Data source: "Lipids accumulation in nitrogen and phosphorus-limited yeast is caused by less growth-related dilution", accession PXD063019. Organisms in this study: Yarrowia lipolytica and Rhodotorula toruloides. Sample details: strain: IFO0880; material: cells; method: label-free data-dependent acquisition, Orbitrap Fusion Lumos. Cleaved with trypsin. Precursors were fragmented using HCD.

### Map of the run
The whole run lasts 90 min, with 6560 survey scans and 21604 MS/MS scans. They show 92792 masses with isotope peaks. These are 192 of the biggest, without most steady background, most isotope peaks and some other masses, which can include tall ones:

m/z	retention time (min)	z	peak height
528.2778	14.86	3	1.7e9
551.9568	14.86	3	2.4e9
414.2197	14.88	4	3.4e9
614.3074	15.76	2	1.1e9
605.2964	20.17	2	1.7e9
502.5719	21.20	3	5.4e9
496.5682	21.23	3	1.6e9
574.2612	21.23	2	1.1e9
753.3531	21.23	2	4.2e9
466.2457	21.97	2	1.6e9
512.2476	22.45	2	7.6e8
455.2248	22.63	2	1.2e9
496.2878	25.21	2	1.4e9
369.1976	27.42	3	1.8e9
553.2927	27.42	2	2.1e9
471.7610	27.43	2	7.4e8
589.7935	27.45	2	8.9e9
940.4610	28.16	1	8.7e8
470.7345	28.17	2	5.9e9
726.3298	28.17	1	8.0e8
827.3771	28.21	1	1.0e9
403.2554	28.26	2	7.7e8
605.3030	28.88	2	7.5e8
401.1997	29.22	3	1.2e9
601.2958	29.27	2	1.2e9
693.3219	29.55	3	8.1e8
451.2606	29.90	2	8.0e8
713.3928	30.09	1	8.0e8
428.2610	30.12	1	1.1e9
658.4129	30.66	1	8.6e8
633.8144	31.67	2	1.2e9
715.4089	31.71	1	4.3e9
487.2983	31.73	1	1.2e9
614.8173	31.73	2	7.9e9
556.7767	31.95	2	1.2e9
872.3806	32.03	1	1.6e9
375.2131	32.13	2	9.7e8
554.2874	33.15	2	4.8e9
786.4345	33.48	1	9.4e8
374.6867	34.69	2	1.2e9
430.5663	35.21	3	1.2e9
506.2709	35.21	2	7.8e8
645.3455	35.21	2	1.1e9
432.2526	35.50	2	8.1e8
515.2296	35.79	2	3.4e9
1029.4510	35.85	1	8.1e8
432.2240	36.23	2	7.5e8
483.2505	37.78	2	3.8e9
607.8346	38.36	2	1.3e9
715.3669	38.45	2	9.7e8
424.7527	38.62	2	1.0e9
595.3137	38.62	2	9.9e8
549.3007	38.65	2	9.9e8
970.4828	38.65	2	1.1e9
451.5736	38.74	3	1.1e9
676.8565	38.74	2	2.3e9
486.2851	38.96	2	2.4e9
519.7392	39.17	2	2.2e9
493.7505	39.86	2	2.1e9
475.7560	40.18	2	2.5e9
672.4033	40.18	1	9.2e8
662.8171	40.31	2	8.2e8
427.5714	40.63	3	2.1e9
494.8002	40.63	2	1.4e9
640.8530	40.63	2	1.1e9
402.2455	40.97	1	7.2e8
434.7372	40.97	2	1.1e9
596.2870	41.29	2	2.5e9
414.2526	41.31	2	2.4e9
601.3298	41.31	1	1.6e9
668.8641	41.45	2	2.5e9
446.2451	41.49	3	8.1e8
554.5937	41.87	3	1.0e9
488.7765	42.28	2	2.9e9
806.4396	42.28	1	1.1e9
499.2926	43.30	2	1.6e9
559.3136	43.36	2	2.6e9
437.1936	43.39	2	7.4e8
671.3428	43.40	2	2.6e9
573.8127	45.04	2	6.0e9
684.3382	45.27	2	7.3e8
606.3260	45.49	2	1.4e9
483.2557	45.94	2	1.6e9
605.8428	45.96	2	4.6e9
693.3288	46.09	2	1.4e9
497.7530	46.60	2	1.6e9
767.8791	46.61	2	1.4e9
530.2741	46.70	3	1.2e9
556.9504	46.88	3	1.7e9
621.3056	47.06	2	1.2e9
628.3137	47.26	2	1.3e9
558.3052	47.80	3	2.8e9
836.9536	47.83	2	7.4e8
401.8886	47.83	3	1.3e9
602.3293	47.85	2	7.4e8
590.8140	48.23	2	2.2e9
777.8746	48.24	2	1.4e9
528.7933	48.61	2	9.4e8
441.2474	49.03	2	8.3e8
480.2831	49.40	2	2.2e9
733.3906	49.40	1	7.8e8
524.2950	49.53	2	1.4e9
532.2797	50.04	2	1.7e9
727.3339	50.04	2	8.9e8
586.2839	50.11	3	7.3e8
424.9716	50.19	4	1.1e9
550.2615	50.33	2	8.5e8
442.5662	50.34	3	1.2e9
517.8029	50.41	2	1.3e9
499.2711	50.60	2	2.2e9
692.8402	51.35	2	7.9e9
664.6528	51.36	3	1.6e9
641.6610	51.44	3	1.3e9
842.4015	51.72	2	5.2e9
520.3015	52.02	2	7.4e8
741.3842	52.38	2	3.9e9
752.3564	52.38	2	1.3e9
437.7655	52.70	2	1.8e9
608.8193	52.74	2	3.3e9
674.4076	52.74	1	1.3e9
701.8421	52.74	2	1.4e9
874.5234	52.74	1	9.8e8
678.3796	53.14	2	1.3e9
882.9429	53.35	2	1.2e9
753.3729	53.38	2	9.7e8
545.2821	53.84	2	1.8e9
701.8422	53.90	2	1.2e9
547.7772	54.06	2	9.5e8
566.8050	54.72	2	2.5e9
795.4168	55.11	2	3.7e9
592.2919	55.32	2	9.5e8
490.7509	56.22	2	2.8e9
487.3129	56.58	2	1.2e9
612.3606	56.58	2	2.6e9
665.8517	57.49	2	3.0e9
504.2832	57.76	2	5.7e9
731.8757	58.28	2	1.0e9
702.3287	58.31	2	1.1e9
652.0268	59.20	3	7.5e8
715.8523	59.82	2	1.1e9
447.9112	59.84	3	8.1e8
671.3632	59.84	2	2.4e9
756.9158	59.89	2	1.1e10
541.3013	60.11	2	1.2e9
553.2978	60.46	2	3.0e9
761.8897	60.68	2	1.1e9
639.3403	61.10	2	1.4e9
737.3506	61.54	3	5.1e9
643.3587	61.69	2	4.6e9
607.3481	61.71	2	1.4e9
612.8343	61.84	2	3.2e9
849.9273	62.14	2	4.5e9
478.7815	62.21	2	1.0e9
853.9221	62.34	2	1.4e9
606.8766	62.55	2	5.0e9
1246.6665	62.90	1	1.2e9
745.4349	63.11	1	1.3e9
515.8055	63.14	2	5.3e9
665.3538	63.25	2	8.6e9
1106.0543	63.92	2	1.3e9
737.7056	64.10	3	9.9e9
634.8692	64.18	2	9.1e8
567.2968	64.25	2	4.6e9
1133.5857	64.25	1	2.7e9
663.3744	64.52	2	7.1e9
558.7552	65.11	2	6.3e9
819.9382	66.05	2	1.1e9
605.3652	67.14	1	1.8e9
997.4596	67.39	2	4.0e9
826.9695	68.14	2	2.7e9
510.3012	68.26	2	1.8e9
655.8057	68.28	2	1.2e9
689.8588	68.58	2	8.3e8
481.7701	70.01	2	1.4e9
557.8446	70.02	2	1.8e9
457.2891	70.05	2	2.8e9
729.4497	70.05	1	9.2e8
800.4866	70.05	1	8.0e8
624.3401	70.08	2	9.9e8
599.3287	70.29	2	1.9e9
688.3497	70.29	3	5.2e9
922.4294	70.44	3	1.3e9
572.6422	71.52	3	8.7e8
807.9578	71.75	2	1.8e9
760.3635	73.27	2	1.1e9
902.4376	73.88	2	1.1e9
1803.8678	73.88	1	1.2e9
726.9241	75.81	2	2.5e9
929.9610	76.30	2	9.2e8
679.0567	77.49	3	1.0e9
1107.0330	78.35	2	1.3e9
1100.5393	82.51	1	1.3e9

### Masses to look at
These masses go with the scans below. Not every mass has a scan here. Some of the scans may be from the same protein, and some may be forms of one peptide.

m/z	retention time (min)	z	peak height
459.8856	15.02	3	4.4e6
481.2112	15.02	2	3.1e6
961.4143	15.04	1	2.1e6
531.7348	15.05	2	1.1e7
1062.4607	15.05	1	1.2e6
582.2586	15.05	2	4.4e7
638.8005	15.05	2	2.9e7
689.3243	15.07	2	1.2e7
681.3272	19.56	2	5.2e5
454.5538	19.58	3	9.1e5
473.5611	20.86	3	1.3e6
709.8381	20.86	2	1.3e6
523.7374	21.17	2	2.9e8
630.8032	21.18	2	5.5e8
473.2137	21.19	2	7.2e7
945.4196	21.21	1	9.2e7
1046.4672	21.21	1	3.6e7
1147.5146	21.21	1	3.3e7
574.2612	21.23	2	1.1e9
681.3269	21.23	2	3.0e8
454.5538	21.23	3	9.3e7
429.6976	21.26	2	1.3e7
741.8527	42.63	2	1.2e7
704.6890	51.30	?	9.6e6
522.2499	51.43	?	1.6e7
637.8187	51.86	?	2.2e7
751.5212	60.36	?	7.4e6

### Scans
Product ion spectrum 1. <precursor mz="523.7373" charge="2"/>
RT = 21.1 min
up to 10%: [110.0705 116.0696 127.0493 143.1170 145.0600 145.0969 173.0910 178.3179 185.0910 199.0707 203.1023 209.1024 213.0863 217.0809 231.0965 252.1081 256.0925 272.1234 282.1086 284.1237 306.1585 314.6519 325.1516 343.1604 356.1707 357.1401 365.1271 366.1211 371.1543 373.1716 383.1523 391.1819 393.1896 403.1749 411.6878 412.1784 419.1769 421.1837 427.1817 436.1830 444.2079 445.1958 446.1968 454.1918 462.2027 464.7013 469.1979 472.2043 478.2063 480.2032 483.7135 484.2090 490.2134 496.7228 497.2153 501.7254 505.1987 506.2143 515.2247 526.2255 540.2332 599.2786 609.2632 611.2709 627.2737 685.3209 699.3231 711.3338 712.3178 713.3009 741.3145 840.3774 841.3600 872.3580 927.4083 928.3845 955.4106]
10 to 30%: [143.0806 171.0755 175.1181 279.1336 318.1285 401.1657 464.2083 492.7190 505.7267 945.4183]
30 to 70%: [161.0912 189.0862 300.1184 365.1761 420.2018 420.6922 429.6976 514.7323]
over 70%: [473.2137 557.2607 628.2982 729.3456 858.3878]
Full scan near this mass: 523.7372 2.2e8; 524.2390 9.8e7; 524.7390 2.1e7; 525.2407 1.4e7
Assignments:
175.1181  y1
306.1585  y2
420.2018  y3
557.2607  y4
279.1336  y4(2+)
628.2982  y5
314.6519  y5(2+)
729.3456  y6
365.1761  y6(2+)
858.3878  y7
429.6976  y7(2+)
945.4183  y8
473.2137  y8(2+)
189.0862  b2
318.1285  b3
419.1769  b4
490.2134  b5
627.2737  b6
741.3145  b7
872.3580  b8
403.1749  y3-NH3
540.2332  y4-NH3
611.2709  y5-NH3
711.3338  y6-H2O
712.3178  y6-NH3
356.1707  y6-H2O(2+)
840.3774  y7-H2O
841.3600  y7-NH3
420.6922  y7-H2O(2+)
421.1837  y7-NH3(2+)
927.4083  y8-H2O
928.3845  y8-NH3
464.2083  y8-H2O(2+)
464.7013  y8-NH3(2+)
171.0755  b2-H2O
300.1184  b3-H2O
401.1657  b4-H2O
472.2043  b5-H2O
609.2632  b6-H2O
161.0912  a2
391.1819  a4
599.2786  a6
514.7323  prec-H2O(2+)
515.2247  prec-NH3(2+)
145.0969  TA-CO internal
173.0910  TA internal
199.0707  SE-H2O internal
203.1023  ET-CO internal
209.1024  AH internal
213.0863  ET-H2O internal
217.0809  SE internal
231.0965  ET internal
252.1081  HN internal
383.1523  HNM internal
110.0705  H immonium
Peptide call: TSETAHNMR
Match confidence: 0.99
From: Elongation factor 2 (AAT19DRAFT_14093, A0A2T0AAN7)

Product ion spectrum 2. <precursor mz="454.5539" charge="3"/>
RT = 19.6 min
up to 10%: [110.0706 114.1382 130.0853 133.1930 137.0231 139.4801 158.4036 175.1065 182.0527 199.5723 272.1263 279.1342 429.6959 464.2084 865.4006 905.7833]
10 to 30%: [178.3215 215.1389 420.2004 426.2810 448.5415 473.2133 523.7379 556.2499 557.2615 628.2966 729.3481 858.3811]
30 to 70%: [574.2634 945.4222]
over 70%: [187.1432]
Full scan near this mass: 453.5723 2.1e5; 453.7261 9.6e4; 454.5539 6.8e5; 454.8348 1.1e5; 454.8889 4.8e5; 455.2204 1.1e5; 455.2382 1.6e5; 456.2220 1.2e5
Relative to scan 1, the neutral mass is about 315.18 Da heavier. Shared peaks include that scan's y4, y4(2+), y5, y6, y7, y7(2+), y8 and y8(2+).
Assignments:
420.2004  y3
557.2615  y4
279.1342  y4(2+)
628.2966  y5
729.3481  y6
858.3811  y7
429.6959  y7(2+)
945.4222  y8
473.2133  y8(2+)
523.7379  y9(2+)
574.2634  y10(2+)
215.1389  b2
464.2084  y8-H2O(2+)
187.1432  a2
110.0706  H immonium
Peptide call: TLTTSETAHNMR
Match confidence: 0.99
From: Elongation factor 2 (AAT19DRAFT_14093, A0A2T0AAN7)

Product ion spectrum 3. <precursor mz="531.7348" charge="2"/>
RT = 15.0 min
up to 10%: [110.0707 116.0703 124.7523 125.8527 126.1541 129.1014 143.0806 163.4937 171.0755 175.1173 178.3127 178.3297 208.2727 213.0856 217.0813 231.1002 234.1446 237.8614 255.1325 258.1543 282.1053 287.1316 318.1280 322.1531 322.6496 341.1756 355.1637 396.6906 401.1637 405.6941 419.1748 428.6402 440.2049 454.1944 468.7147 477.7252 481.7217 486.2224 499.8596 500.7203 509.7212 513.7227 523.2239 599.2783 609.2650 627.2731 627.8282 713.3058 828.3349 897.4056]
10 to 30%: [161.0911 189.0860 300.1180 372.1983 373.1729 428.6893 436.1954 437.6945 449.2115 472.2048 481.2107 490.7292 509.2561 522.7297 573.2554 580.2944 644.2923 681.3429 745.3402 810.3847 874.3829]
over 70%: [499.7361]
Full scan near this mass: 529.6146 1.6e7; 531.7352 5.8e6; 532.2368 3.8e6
Against scan 1, this peptide measures about 15.99 Da heavier. Shared peaks include that scan's b2, b3, b4, b6 and y1. Moved by the same mass, divided by the ion's charge: that scan's y2 to 322.1531, y3 to 436.1954, y4 to 573.2554, y4(2+) to 287.1316, y5 to 644.2923.
Assignments:
175.1173  y1
322.1531  y2
436.1954  y3
573.2554  y4
287.1316  y4(2+)
644.2923  y5
322.6496  y5(2+)
745.3402  y6
373.1729  y6(2+)
874.3829  y7
437.6945  y7(2+)
481.2107  y8(2+)
189.0860  b2
318.1280  b3
419.1748  b4
627.2731  b6
258.1543  y2-CH4SO
372.1983  y3-CH4SO
509.2561  y4-CH4SO
255.1325  y4-CH4SO(2+)
580.2944  y5-CH4SO
681.3429  y6-CH4SO
341.1756  y6-CH4SO(2+)
810.3847  y7-CH4SO
405.6941  y7-CH4SO(2+)
428.6893  y7-H2O(2+)
449.2115  y8-CH4SO(2+)
171.0755  b2-H2O
300.1180  b3-H2O
401.1637  b4-H2O
472.2048  b5-H2O
609.2650  b6-H2O
161.0911  a2
599.2783  a6
499.7361  prec-CH4SO(2+)
522.7297  prec-H2O(2+)
523.2239  prec-NH3(2+)
217.0813  SE internal
110.0707  H immonium
Peptide call: TSETAHNM(+15.99)R
Match confidence: 0.99
From: Elongation factor 2 (AAT19DRAFT_14093, A0A2T0AAN7)

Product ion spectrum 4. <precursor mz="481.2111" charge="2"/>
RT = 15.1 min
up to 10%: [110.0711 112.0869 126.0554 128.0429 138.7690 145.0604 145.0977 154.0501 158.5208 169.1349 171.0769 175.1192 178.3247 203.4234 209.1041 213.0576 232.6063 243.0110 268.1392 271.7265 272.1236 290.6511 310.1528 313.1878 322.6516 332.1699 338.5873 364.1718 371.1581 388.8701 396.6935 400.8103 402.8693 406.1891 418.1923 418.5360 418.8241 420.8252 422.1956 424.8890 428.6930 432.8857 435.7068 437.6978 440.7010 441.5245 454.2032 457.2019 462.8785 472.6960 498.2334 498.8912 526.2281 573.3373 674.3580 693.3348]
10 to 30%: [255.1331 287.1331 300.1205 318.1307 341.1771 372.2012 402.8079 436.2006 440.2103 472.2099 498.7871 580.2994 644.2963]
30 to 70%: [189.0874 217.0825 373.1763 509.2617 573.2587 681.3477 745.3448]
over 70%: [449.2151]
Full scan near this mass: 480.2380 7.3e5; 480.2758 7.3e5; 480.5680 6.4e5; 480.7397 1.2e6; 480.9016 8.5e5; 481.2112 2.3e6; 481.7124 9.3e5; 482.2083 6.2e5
Relative to scan 3, this peptide measures about 101.05 Da lighter. The two peak together, so the shorter may have broken off the longer in the ion source. Shared peaks include that scan's y3, y4, y4(2+), y5, y5(2+), y6, y6(2+) and y7(2+). Shifted by that mass: scan 3's b3 to 217.0825 (b2 here), b4 to 318.1307 (b3 here), b6 to 526.2281 (b5 here).
Assignments:
175.1192  y1
436.2006  y3
573.2587  y4
287.1331  y4(2+)
644.2963  y5
322.6516  y5(2+)
745.3448  y6
373.1763  y6(2+)
437.6978  y7(2+)
217.0825  b2
318.1307  b3
526.2281  b5
372.2012  y3-CH4SO
509.2617  y4-CH4SO
255.1331  y4-CH4SO(2+)
580.2994  y5-CH4SO
290.6511  y5-CH4SO(2+)
681.3477  y6-CH4SO
341.1771  y6-CH4SO(2+)
364.1718  y6-H2O(2+)
428.6930  y7-H2O(2+)
300.1205  b3-H2O
371.1581  b4-H2O
189.0874  a2
498.2334  a5
449.2151  prec-CH4SO(2+)
472.2099  prec-H2O(2+)
472.6960  prec-NH3(2+)
209.1041  AH internal
310.1528  TAH internal
110.0711  H immonium
112.0869  R-NH3 immonium
Peptide call: SETAHNM(+15.99)R
Match confidence: 0.99
From: Elongation factor 2 (AAT19DRAFT_14093, A0A2T0AAN7)

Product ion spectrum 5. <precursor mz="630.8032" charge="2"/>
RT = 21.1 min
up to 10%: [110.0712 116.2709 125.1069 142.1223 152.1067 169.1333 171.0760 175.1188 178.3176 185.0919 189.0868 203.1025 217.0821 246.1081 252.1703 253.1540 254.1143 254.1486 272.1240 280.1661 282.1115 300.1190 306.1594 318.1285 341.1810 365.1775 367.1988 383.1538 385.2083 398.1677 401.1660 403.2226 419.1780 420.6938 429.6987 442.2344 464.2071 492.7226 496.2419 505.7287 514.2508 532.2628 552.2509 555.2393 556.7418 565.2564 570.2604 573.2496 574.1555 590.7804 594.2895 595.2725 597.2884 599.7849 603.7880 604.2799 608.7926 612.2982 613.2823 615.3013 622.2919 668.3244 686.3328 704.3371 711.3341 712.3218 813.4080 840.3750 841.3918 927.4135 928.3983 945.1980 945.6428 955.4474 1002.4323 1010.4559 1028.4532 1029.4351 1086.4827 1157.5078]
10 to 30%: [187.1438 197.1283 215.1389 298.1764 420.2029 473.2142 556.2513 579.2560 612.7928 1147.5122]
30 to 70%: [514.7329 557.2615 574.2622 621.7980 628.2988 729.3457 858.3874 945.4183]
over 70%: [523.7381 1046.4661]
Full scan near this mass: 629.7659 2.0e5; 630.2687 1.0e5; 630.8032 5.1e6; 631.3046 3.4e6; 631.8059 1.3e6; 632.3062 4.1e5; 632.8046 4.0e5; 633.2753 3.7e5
Relative to scan 2, this peptide measures about 101.05 Da lighter. Shared peaks include that scan's y5, y6, y7, y7(2+), y8, y8(2+), y9(2+) and y10(2+).
Assignments:
175.1188  y1
306.1594  y2
420.2029  y3
557.2615  y4
628.2988  y5
729.3457  y6
365.1775  y6(2+)
858.3874  y7
429.6987  y7(2+)
945.4183  y8
473.2142  y8(2+)
1046.4661  y9
523.7381  y9(2+)
1147.5122  y10
574.2622  y10(2+)
215.1389  b2
403.2226  b4
532.2628  b5
955.4474  b9
1086.4827  b10
711.3341  y6-H2O
712.3218  y6-NH3
840.3750  y7-H2O
420.6938  y7-H2O(2+)
927.4135  y8-H2O
928.3983  y8-NH3
464.2071  y8-H2O(2+)
1028.4532  y9-H2O
1029.4351  y9-NH3
514.7329  y9-H2O(2+)
565.2564  y10-H2O(2+)
197.1283  b2-H2O
298.1764  b3-H2O
385.2083  b4-H2O
514.2508  b5-H2O
615.3013  b6-H2O
686.3328  b7-H2O
187.1438  a2
621.7980  prec-H2O(2+)
622.2919  prec-NH3(2+)
171.0760  TS-H2O internal
185.0919  TT-H2O internal
189.0868  TS internal
203.1025  TT internal
217.0821  SE internal
300.1190  TSE-H2O internal
318.1285  TSE internal
419.1780  TTSE internal
110.0712  H immonium
Peptide call: LTTSETAHNMR
Match confidence: 0.99
From: Elongation factor 2 (AAT19DRAFT_14093, A0A2T0AAN7)

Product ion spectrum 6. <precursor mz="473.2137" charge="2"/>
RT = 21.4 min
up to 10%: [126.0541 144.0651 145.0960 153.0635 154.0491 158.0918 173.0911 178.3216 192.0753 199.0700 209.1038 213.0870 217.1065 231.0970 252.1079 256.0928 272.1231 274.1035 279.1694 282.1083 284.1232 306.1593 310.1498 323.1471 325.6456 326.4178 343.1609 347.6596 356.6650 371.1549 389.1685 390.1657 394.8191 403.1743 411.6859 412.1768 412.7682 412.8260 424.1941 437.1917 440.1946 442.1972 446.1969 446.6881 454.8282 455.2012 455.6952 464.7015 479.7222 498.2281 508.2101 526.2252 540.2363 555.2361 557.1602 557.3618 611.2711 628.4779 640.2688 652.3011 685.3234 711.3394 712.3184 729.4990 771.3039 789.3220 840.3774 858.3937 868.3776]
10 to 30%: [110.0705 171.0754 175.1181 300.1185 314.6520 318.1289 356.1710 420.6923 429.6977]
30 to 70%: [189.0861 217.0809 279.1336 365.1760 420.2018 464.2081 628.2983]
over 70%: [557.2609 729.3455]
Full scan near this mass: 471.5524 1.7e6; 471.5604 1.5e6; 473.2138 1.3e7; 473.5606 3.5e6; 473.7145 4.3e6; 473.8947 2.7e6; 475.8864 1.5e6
Compared with scan 4, the neutral mass is about 15.99 Da lighter. The peaks in common include scan 4's b2, b3, b5 and y1. Shifted by that mass, divided by the ion's charge: scan 4's y3 to 420.2018, y4 to 557.2609, y4(2+) to 279.1336, y5 to 628.2983, y5(2+) to 314.6520.
Assignments:
175.1181  y1
306.1593  y2
420.2018  y3
557.2609  y4
279.1336  y4(2+)
628.2983  y5
314.6520  y5(2+)
729.3455  y6
365.1760  y6(2+)
858.3937  y7
429.6977  y7(2+)
217.0809  b2
318.1289  b3
389.1685  b4
526.2252  b5
640.2688  b6
771.3039  b7
158.0918  y1-NH3
403.1743  y3-NH3
540.2363  y4-NH3
611.2711  y5-NH3
711.3394  y6-H2O
712.3184  y6-NH3
356.1710  y6-H2O(2+)
356.6650  y6-NH3(2+)
840.3774  y7-H2O
420.6923  y7-H2O(2+)
199.0700  b2-H2O
300.1185  b3-H2O
371.1549  b4-H2O
508.2101  b5-H2O
189.0861  a2
498.2281  a5
464.2081  prec-H2O(2+)
464.7015  prec-NH3(2+)
145.0960  TA-CO internal
173.0911  TA internal
209.1038  AH internal
213.0870  ET-H2O internal
231.0970  ET internal
252.1079  HN internal
310.1498  TAH internal
323.1471  AHN internal
424.1941  TAHN internal
110.0705  H immonium
Peptide call: SETAHNMR
Match confidence: 0.99
From: Elongation factor 2 (AAT19DRAFT_14093, A0A2T0AAN7)

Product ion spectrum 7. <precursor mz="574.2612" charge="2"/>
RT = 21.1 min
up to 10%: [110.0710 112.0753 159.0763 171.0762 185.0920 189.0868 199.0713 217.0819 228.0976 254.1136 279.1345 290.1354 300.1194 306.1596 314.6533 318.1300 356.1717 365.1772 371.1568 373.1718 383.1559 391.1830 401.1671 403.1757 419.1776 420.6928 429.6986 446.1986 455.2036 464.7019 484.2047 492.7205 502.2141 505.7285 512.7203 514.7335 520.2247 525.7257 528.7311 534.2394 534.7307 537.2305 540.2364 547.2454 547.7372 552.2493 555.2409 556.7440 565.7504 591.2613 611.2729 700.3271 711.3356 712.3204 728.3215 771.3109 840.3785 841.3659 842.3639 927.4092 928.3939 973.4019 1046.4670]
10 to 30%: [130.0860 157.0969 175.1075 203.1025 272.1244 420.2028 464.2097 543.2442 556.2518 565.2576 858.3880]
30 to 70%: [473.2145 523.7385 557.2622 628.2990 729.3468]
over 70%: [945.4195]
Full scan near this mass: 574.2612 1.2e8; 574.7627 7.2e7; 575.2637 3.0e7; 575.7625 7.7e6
Compared with scan 1, this peptide measures about 101.05 Da heavier. Recurring here: that scan's y5, y5(2+), y6, y6(2+), y7, y7(2+), y8 and y8(2+). Moved by the same mass: that scan's b2 to 290.1354 (b3 here), b3 to 419.1776 (b4 here), b4 to 520.2247 (b5 here), b5 to 591.2613 (b6 here), b6 to 728.3215 (b7 here).
Assignments:
306.1596  y2
420.2028  y3
557.2622  y4
628.2990  y5
314.6533  y5(2+)
729.3468  y6
365.1772  y6(2+)
858.3880  y7
429.6986  y7(2+)
945.4195  y8
473.2145  y8(2+)
1046.4670  y9
523.7385  y9(2+)
203.1025  b2
290.1354  b3
419.1776  b4
520.2247  b5
591.2613  b6
728.3215  b7
842.3639  b8
973.4019  b9
403.1757  y3-NH3
540.2364  y4-NH3
611.2729  y5-NH3
711.3356  y6-H2O
712.3204  y6-NH3
356.1717  y6-H2O(2+)
840.3785  y7-H2O
841.3659  y7-NH3
420.6928  y7-H2O(2+)
927.4092  y8-H2O
928.3939  y8-NH3
464.2097  y8-H2O(2+)
464.7019  y8-NH3(2+)
514.7335  y9-H2O(2+)
185.0920  b2-H2O
272.1244  b3-H2O
401.1671  b4-H2O
502.2141  b5-H2O
175.1075  a2
391.1830  a4
700.3271  a7
565.2576  prec-H2O(2+)
565.7504  prec-NH3(2+)
171.0762  TS-H2O internal
189.0868  TS internal
199.0713  SE-H2O internal
217.0819  SE internal
300.1194  TSE-H2O internal
318.1300  TSE internal
110.0710  H immonium
Peptide call: TTSETAHNMR
Match confidence: 0.99
From: Elongation factor 2 (AAT19DRAFT_14093, A0A2T0AAN7)

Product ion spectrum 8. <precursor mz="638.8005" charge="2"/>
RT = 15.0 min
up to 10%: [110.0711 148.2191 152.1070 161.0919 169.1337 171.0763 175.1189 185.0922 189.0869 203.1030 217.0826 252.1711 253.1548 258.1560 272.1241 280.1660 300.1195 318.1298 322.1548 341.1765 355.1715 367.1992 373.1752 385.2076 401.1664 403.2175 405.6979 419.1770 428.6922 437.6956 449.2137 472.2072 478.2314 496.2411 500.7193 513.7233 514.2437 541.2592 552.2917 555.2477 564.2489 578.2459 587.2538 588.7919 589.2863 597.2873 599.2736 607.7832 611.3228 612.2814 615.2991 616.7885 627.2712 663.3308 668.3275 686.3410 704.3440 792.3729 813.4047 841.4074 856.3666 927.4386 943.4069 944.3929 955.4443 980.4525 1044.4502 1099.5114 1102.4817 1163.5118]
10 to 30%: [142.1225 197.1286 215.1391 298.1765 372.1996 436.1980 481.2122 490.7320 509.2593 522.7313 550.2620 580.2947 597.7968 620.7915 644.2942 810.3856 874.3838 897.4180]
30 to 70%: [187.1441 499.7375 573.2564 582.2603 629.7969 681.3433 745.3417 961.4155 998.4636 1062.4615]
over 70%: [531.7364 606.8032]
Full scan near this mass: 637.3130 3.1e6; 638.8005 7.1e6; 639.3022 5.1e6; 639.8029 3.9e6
Against scan 5, this peptide measures about 15.99 Da heavier. Shared peaks include scan 5's b2, b4, b9 and y1. Moved by the same mass: that scan's b10 to 1102.4817, y2 to 322.1548, y3 to 436.1980, y4 to 573.2564, y5 to 644.2942.
Assignments:
175.1189  y1
322.1548  y2
436.1980  y3
573.2564  y4
644.2942  y5
745.3417  y6
373.1752  y6(2+)
874.3838  y7
437.6956  y7(2+)
961.4155  y8
481.2122  y8(2+)
1062.4615  y9
531.7364  y9(2+)
1163.5118  y10
582.2603  y10(2+)
215.1391  b2
403.2175  b4
704.3440  b7
841.4074  b8
955.4443  b9
478.2314  b9(2+)
1102.4817  b10
258.1560  y2-CH4SO
372.1996  y3-CH4SO
509.2593  y4-CH4SO
555.2477  y4-H2O
580.2947  y5-CH4SO
627.2712  y5-NH3
681.3433  y6-CH4SO
341.1765  y6-CH4SO(2+)
810.3856  y7-CH4SO
856.3666  y7-H2O
405.6979  y7-CH4SO(2+)
428.6922  y7-H2O(2+)
897.4180  y8-CH4SO
943.4069  y8-H2O
944.3929  y8-NH3
449.2137  y8-CH4SO(2+)
472.2072  y8-H2O(2+)
998.4636  y9-CH4SO
1044.4502  y9-H2O
499.7375  y9-CH4SO(2+)
522.7313  y9-H2O(2+)
1099.5114  y10-CH4SO
550.2620  y10-CH4SO(2+)
197.1286  b2-H2O
298.1765  b3-H2O
385.2076  b4-H2O
615.2991  b6-H2O
686.3410  b7-H2O
187.1441  a2
606.8032  prec-CH4SO(2+)
629.7969  prec-H2O(2+)
161.0919  TS-CO internal
171.0763  TS-H2O internal
185.0922  TT-H2O internal
189.0869  TS internal
203.1030  TT internal
217.0826  SE internal
300.1195  TSE-H2O internal
318.1298  TSE internal
419.1770  TTSE internal
110.0711  H immonium
Peptide call: LTTSETAHNM(+15.99)R
Match confidence: 0.99
From: Elongation factor 2 (AAT19DRAFT_14093, A0A2T0AAN7)

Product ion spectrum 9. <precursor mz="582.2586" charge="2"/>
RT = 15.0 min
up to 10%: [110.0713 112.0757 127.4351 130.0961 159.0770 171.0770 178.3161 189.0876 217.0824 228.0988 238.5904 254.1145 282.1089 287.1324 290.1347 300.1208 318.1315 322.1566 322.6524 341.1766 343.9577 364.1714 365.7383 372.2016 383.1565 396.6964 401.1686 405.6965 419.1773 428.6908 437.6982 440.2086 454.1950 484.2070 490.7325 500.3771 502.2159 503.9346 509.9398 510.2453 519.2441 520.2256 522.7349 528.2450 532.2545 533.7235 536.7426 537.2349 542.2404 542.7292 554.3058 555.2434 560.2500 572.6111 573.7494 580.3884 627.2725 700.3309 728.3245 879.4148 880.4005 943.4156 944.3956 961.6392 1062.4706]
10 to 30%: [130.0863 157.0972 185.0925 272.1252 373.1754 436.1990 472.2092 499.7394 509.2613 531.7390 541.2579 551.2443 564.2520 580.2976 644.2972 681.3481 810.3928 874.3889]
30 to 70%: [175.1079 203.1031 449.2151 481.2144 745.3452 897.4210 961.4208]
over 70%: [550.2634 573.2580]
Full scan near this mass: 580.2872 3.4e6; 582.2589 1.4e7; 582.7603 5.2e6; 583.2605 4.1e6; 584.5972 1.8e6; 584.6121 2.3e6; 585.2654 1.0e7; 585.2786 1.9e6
Against scan 7, the neutral mass is about 15.99 Da heavier. Shared peaks include scan 7's b2, b3, b4, b5 and b7. Moved by the same mass, divided by the ion's charge: scan 7's y2 to 322.1566, y3 to 436.1990, y4 to 573.2580, y5 to 644.2972, y5(2+) to 322.6524.
Assignments:
322.1566  y2
436.1990  y3
573.2580  y4
644.2972  y5
322.6524  y5(2+)
745.3452  y6
373.1754  y6(2+)
874.3889  y7
437.6982  y7(2+)
961.4208  y8
481.2144  y8(2+)
1062.4706  y9
531.7390  y9(2+)
203.1031  b2
290.1347  b3
419.1773  b4
520.2256  b5
728.3245  b7
372.2016  y3-CH4SO
509.2613  y4-CH4SO
580.2976  y5-CH4SO
627.2725  y5-NH3
681.3481  y6-CH4SO
341.1766  y6-CH4SO(2+)
364.1714  y6-H2O(2+)
810.3928  y7-CH4SO
405.6965  y7-CH4SO(2+)
428.6908  y7-H2O(2+)
897.4210  y8-CH4SO
943.4156  y8-H2O
944.3956  y8-NH3
449.2151  y8-CH4SO(2+)
472.2092  y8-H2O(2+)
499.7394  y9-CH4SO(2+)
522.7349  y9-H2O(2+)
185.0925  b2-H2O
272.1252  b3-H2O
401.1686  b4-H2O
502.2159  b5-H2O
175.1079  a2
700.3309  a7
550.2634  prec-CH4SO(2+)
573.7494  prec-NH3(2+)
171.0770  TS-H2O internal
189.0876  TS internal
217.0824  SE internal
300.1208  TSE-H2O internal
318.1315  TSE internal
110.0713  H immonium
Peptide call: TTSETAHNM(+15.99)R
Match confidence: 0.99
From: Elongation factor 2 (AAT19DRAFT_14093, A0A2T0AAN7)

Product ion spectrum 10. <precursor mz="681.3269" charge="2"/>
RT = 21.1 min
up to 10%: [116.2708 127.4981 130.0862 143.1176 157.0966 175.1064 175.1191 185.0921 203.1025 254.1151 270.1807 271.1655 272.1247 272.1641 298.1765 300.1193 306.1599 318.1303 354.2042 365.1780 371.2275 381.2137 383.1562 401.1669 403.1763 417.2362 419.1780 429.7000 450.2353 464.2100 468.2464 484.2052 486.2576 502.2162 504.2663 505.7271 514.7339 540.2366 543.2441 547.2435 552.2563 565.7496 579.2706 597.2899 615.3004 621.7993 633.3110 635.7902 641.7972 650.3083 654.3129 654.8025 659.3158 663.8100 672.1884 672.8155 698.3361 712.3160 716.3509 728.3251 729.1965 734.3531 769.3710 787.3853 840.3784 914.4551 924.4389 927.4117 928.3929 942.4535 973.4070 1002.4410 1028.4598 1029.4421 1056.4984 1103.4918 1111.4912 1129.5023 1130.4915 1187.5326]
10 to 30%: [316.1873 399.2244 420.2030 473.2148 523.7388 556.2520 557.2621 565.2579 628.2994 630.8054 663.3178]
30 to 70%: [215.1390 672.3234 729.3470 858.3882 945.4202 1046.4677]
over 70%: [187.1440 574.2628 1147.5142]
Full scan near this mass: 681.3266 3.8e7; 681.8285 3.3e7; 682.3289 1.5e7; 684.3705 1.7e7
Same neutral mass as scan 2, at another charge, but 2 min later. Shared peaks include that scan's y5, y6, y7, y7(2+), y8, y8(2+), y9(2+) and y10(2+).
Assignments:
175.1191  y1
306.1599  y2
420.2030  y3
557.2621  y4
628.2994  y5
729.3470  y6
365.1780  y6(2+)
858.3882  y7
429.7000  y7(2+)
945.4202  y8
473.2148  y8(2+)
1046.4677  y9
523.7388  y9(2+)
1147.5142  y10
574.2628  y10(2+)
630.8054  y11(2+)
215.1390  b2
316.1873  b3
417.2362  b4
504.2663  b5
633.3110  b6
734.3531  b7
942.4535  b9
1056.4984  b10
1187.5326  b11
403.1763  y3-NH3
540.2366  y4-NH3
712.3160  y6-NH3
840.3784  y7-H2O
927.4117  y8-H2O
928.3929  y8-NH3
464.2100  y8-H2O(2+)
1028.4598  y9-H2O
1029.4421  y9-NH3
514.7339  y9-H2O(2+)
1129.5023  y10-H2O
1130.4915  y10-NH3
565.2579  y10-H2O(2+)
565.7496  y10-NH3(2+)
621.7993  y11-H2O(2+)
298.1765  b3-H2O
399.2244  b4-H2O
486.2576  b5-H2O
615.3004  b6-H2O
716.3509  b7-H2O
787.3853  b8-H2O
924.4389  b9-H2O
187.1440  a2
914.4551  a9
672.3234  prec-H2O(2+)
672.8155  prec-NH3(2+)
175.1064  TT-CO internal
185.0921  TT-H2O internal
203.1025  TT internal
300.1193  TSE-H2O internal
318.1303  TSE internal
419.1780  TTSE internal
Peptide call: TLTTSETAHNMR
Match confidence: 0.99
From: Elongation factor 2 (AAT19DRAFT_14093, A0A2T0AAN7)

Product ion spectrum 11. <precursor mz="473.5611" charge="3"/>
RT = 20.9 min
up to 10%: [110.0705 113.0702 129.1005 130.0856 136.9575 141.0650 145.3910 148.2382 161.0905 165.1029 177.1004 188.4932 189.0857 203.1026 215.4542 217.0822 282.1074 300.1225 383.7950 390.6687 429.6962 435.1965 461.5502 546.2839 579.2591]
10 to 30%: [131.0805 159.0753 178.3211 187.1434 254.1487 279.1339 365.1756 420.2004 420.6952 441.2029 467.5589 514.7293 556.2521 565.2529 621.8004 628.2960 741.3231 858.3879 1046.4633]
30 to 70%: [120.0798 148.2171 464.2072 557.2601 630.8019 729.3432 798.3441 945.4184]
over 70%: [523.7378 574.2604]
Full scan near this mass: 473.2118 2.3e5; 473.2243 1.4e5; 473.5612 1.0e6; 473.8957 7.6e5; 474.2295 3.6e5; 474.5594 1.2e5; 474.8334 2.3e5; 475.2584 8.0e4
Relative to scan 2, this peptide measures about 57.02 Da heavier. Shared peaks include that scan's y4(2+), y5, y6, y7, y7(2+), y8, y9(2+) and y10(2+).
Assignments:
420.2004  y3
557.2601  y4
279.1339  y4(2+)
628.2960  y5
729.3432  y6
365.1756  y6(2+)
858.3879  y7
429.6962  y7(2+)
945.4184  y8
1046.4633  y9
523.7378  y9(2+)
574.2604  y10(2+)
630.8019  y11(2+)
159.0753  b2
420.6952  y7-H2O(2+)
464.2072  y8-H2O(2+)
514.7293  y9-H2O(2+)
565.2529  y10-H2O(2+)
621.8004  y11-H2O(2+)
141.0650  b2-H2O
254.1487  b3-H2O
131.0805  a2
467.5589  prec-H2O(3+)
161.0905  TS-CO internal
189.0857  TS internal
203.1026  TT internal
217.0822  SE internal
110.0705  H immonium
Peptide call: GTLTTSETAHNMR
Match confidence: 0.99
From: Elongation factor 2 (AAT19DRAFT_14093, A0A2T0AAN7)

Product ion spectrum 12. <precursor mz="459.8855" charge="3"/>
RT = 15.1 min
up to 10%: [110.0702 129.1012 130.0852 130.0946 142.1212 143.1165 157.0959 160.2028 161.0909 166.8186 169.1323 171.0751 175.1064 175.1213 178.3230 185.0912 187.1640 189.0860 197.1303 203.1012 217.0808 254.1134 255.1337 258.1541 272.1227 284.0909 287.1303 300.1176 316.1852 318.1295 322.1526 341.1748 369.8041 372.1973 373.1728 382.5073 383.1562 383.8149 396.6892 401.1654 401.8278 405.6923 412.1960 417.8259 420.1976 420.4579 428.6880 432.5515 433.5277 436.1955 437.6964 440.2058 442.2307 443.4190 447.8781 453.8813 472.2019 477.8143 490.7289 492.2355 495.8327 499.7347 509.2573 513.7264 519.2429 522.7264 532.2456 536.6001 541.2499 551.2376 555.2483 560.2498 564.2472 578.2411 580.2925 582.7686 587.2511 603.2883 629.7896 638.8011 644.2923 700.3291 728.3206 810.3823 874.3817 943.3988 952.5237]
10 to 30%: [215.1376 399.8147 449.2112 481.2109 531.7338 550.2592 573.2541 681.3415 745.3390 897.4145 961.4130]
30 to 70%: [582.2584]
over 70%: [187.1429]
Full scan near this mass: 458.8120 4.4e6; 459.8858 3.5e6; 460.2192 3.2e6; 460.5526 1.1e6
Relative to scan 2, this peptide measures about 15.99 Da heavier. Shared peaks include scan 2's b2. Shifted by that mass, divided by the ion's charge: that scan's y3 to 436.1955, y4 to 573.2541, y4(2+) to 287.1303, y5 to 644.2923, y6 to 745.3390.
Assignments:
175.1213  y1
322.1526  y2
436.1955  y3
573.2541  y4
287.1303  y4(2+)
644.2923  y5
745.3390  y6
373.1728  y6(2+)
874.3817  y7
437.6964  y7(2+)
961.4130  y8
481.2109  y8(2+)
531.7338  y9(2+)
582.2584  y10(2+)
638.8011  y11(2+)
215.1376  b2
316.1852  b3
258.1541  y2-CH4SO
372.1973  y3-CH4SO
509.2573  y4-CH4SO
555.2483  y4-H2O
255.1337  y4-CH4SO(2+)
580.2925  y5-CH4SO
681.3415  y6-CH4SO
341.1748  y6-CH4SO(2+)
810.3823  y7-CH4SO
405.6923  y7-CH4SO(2+)
428.6880  y7-H2O(2+)
897.4145  y8-CH4SO
943.3988  y8-H2O
449.2112  y8-CH4SO(2+)
472.2019  y8-H2O(2+)
499.7347  y9-CH4SO(2+)
522.7264  y9-H2O(2+)
550.2592  y10-CH4SO(2+)
629.7896  y11-H2O(2+)
197.1303  b2-H2O
187.1429  a2
453.8813  prec-H2O(3+)
161.0909  TS-CO internal
171.0751  TS-H2O internal
175.1064  TT-CO internal
185.0912  TT-H2O internal
189.0860  TS internal
203.1012  TT internal
217.0808  SE internal
300.1176  TSE-H2O internal
318.1295  TSE internal
110.0702  H immonium
Peptide call: TLTTSETAHNM(+15.99)R
Match confidence: 0.99
From: Elongation factor 2 (AAT19DRAFT_14093, A0A2T0AAN7)

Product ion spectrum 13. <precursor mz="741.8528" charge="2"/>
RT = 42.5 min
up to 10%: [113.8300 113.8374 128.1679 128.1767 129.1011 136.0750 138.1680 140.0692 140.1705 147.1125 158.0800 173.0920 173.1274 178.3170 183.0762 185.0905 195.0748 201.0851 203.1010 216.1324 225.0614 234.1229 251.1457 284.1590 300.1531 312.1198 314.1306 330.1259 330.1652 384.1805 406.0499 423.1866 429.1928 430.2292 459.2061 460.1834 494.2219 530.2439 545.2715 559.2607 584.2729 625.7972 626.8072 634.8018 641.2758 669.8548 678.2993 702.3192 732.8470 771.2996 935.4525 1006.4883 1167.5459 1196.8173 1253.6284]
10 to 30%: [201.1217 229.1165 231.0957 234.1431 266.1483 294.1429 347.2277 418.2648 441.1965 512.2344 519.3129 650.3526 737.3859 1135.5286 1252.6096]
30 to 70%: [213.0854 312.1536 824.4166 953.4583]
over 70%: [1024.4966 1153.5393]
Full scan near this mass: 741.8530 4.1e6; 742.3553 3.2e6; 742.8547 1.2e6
Assignments:
147.1125  y1
234.1431  y2
347.2277  y3
418.2648  y4
519.3129  y5
650.3526  y6
737.3859  y7
824.4166  y8
953.4583  y9
1024.4966  y10
1153.5393  y11
1252.6096  y12
626.8072  y12(2+)
231.0957  b2
330.1652  b3
459.2061  b4
530.2439  b5
129.1011  y1-H2O
216.1324  y2-H2O
935.4525  y9-H2O
1006.4883  y10-H2O
1135.5286  y11-H2O
213.0854  b2-H2O
312.1536  b3-H2O
441.1965  b4-H2O
512.2344  b5-H2O
641.2758  b6-H2O
203.1010  a2
732.8470  prec-H2O(2+)
173.0920  TA internal
173.1274  TV-CO internal
201.0851  Q(+0.98)A internal
201.1217  TV internal
229.1165  VQ(+0.98) internal
300.1531  VQ(+0.98)A internal
312.1198  Q(+0.98)AE-H2O internal
330.1259  Q(+0.98)AE internal
Peptide call: ETVQ(+0.98)AESSMTALSK
Match confidence: 0.99
From: Elongation factor 2 (AAT19DRAFT_14093, A0A2T0AAN7)

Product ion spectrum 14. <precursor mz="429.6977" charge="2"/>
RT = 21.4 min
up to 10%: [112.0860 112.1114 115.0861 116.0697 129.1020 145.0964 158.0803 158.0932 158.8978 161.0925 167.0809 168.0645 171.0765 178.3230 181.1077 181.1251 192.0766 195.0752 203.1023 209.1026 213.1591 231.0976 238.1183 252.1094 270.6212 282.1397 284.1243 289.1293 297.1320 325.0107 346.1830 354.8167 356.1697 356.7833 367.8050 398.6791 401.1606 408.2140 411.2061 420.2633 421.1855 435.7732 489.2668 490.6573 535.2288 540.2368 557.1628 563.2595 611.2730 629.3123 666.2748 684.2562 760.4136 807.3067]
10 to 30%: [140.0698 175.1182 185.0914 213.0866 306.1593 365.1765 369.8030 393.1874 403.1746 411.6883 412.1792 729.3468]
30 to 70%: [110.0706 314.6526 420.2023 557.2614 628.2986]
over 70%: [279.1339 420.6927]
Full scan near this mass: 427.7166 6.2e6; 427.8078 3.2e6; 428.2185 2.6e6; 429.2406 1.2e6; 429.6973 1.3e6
Against scan 6, the neutral mass is about 87.03 Da lighter. Shared peaks include that scan's y2, y3, y4, y4(2+), y5, y5(2+), y6 and y6(2+). Moved by the same mass: that scan's b3 to 231.0976 (b2 here).
Assignments:
175.1182  y1
306.1593  y2
420.2023  y3
557.2614  y4
279.1339  y4(2+)
628.2986  y5
314.6526  y5(2+)
729.3468  y6
365.1765  y6(2+)
231.0976  b2
158.0932  y1-NH3
289.1293  y2-NH3
403.1746  y3-NH3
540.2368  y4-NH3
270.6212  y4-NH3(2+)
611.2730  y5-NH3
356.1697  y6-H2O(2+)
213.0866  b2-H2O
284.1243  b3-H2O
535.2288  b5-H2O
203.1023  a2
420.6927  prec-H2O(2+)
421.1855  prec-NH3(2+)
181.1077  AH-CO internal
209.1026  AH internal
252.1094  HN internal
110.0706  H immonium
112.0860  R-NH3 immonium
Peptide call: ETAHNMR
Match confidence: 0.99
From: Elongation factor 2 (AAT19DRAFT_14093, A0A2T0AAN7)

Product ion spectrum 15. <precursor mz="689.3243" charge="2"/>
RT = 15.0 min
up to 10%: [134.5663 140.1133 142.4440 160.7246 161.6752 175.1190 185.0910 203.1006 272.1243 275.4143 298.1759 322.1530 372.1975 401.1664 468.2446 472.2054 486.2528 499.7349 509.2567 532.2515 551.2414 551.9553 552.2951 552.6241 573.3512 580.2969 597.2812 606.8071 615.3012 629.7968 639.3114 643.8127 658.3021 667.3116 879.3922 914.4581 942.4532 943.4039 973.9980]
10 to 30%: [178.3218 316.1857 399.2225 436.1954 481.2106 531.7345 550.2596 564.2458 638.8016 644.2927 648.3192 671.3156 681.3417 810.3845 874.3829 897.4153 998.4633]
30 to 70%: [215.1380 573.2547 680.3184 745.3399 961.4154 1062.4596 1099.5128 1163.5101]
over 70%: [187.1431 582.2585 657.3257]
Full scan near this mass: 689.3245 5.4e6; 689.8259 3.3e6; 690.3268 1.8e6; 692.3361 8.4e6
Same neutral mass as scan 12, in a different charge state and at about the same time. Shared peaks include that scan's y5, y6, y7, y8, y8(2+), y9(2+), y10(2+) and y11(2+).
Assignments:
175.1190  y1
322.1530  y2
436.1954  y3
573.2547  y4
644.2927  y5
745.3399  y6
874.3829  y7
961.4154  y8
481.2106  y8(2+)
1062.4596  y9
531.7345  y9(2+)
1163.5101  y10
582.2585  y10(2+)
638.8016  y11(2+)
215.1380  b2
316.1857  b3
942.4532  b9
372.1975  y3-CH4SO
509.2567  y4-CH4SO
580.2969  y5-CH4SO
681.3417  y6-CH4SO
810.3845  y7-CH4SO
897.4153  y8-CH4SO
943.4039  y8-H2O
472.2054  y8-H2O(2+)
998.4633  y9-CH4SO
499.7349  y9-CH4SO(2+)
1099.5128  y10-CH4SO
550.2596  y10-CH4SO(2+)
629.7968  y11-H2O(2+)
298.1759  b3-H2O
399.2225  b4-H2O
486.2528  b5-H2O
615.3012  b6-H2O
187.1431  a2
914.4581  a9
657.3257  prec-CH4SO(2+)
680.3184  prec-H2O(2+)
185.0910  TT-H2O internal
203.1006  TT internal
Peptide call: TLTTSETAHNM(+15.99)R
Match confidence: 0.99
From: Elongation factor 2 (AAT19DRAFT_14093, A0A2T0AAN7)

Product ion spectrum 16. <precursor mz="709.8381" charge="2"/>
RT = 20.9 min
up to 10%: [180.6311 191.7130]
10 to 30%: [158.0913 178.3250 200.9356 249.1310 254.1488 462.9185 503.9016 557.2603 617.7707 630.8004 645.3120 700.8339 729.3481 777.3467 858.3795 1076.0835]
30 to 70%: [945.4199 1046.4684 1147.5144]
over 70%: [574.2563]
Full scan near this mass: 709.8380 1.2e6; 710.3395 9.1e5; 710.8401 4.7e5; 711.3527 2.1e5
The same neutral mass as scan 11, in a different charge state and at about the same time. Shared peaks include scan 11's y4, y6, y7, y8, y9, y10(2+) and y11(2+).
Assignments:
557.2603  y4
729.3481  y6
858.3795  y7
945.4199  y8
1046.4684  y9
1147.5144  y10
574.2563  y10(2+)
630.8004  y11(2+)
158.0913  y1-NH3
254.1488  b3-H2O
700.8339  prec-H2O(2+)
Peptide call: GTLTTSETAHNMR
Match confidence: 0.99
From: Elongation factor 2 (AAT19DRAFT_14093, A0A2T0AAN7)

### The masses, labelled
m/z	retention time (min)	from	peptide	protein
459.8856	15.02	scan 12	TLTTSETAHNM(+15.99)R	Elongation factor 2 (A0A2T0AAN7)
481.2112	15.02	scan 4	SETAHNM(+15.99)R	Elongation factor 2 (A0A2T0AAN7)
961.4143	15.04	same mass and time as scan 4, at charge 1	SETAHNM(+15.99)R	Elongation factor 2 (A0A2T0AAN7)
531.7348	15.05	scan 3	TSETAHNM(+15.99)R	Elongation factor 2 (A0A2T0AAN7)
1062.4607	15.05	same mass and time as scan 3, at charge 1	TSETAHNM(+15.99)R	Elongation factor 2 (A0A2T0AAN7)
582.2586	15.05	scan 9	TTSETAHNM(+15.99)R	Elongation factor 2 (A0A2T0AAN7)
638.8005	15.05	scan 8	LTTSETAHNM(+15.99)R	Elongation factor 2 (A0A2T0AAN7)
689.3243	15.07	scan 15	TLTTSETAHNM(+15.99)R	Elongation factor 2 (A0A2T0AAN7)
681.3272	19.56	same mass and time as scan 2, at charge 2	TLTTSETAHNMR	Elongation factor 2 (A0A2T0AAN7)
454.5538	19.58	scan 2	TLTTSETAHNMR	Elongation factor 2 (A0A2T0AAN7)
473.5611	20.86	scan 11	GTLTTSETAHNMR	Elongation factor 2 (A0A2T0AAN7)
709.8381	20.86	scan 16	GTLTTSETAHNMR	Elongation factor 2 (A0A2T0AAN7)
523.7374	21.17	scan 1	TSETAHNMR	Elongation factor 2 (A0A2T0AAN7)
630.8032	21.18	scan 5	LTTSETAHNMR	Elongation factor 2 (A0A2T0AAN7)
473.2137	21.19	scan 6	SETAHNMR	Elongation factor 2 (A0A2T0AAN7)
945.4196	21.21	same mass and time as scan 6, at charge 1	SETAHNMR	Elongation factor 2 (A0A2T0AAN7)
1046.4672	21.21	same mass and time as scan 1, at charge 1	TSETAHNMR	Elongation factor 2 (A0A2T0AAN7)
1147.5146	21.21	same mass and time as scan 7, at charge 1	TTSETAHNMR	Elongation factor 2 (A0A2T0AAN7)
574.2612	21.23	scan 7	TTSETAHNMR	Elongation factor 2 (A0A2T0AAN7)
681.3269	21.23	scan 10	TLTTSETAHNMR	Elongation factor 2 (A0A2T0AAN7)
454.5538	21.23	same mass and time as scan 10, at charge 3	TLTTSETAHNMR	Elongation factor 2 (A0A2T0AAN7)
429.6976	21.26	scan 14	ETAHNMR	Elongation factor 2 (A0A2T0AAN7)
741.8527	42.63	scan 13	ETVQ(+0.98)AESSMTALSK	Elongation factor 2 (A0A2T0AAN7)
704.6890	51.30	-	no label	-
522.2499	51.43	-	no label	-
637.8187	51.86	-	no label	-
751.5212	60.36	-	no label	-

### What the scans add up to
- Scans 1, 2, 3, 4, 5, 6, 7, 8, 9, 10, 11, 12, 13, 14, 15 and 16: 8 peptides of Elongation factor 2 (AAT19DRAFT_14093, A0A2T0AAN7). These scans cover residues 511-523 and 609-622 of its 886 residues.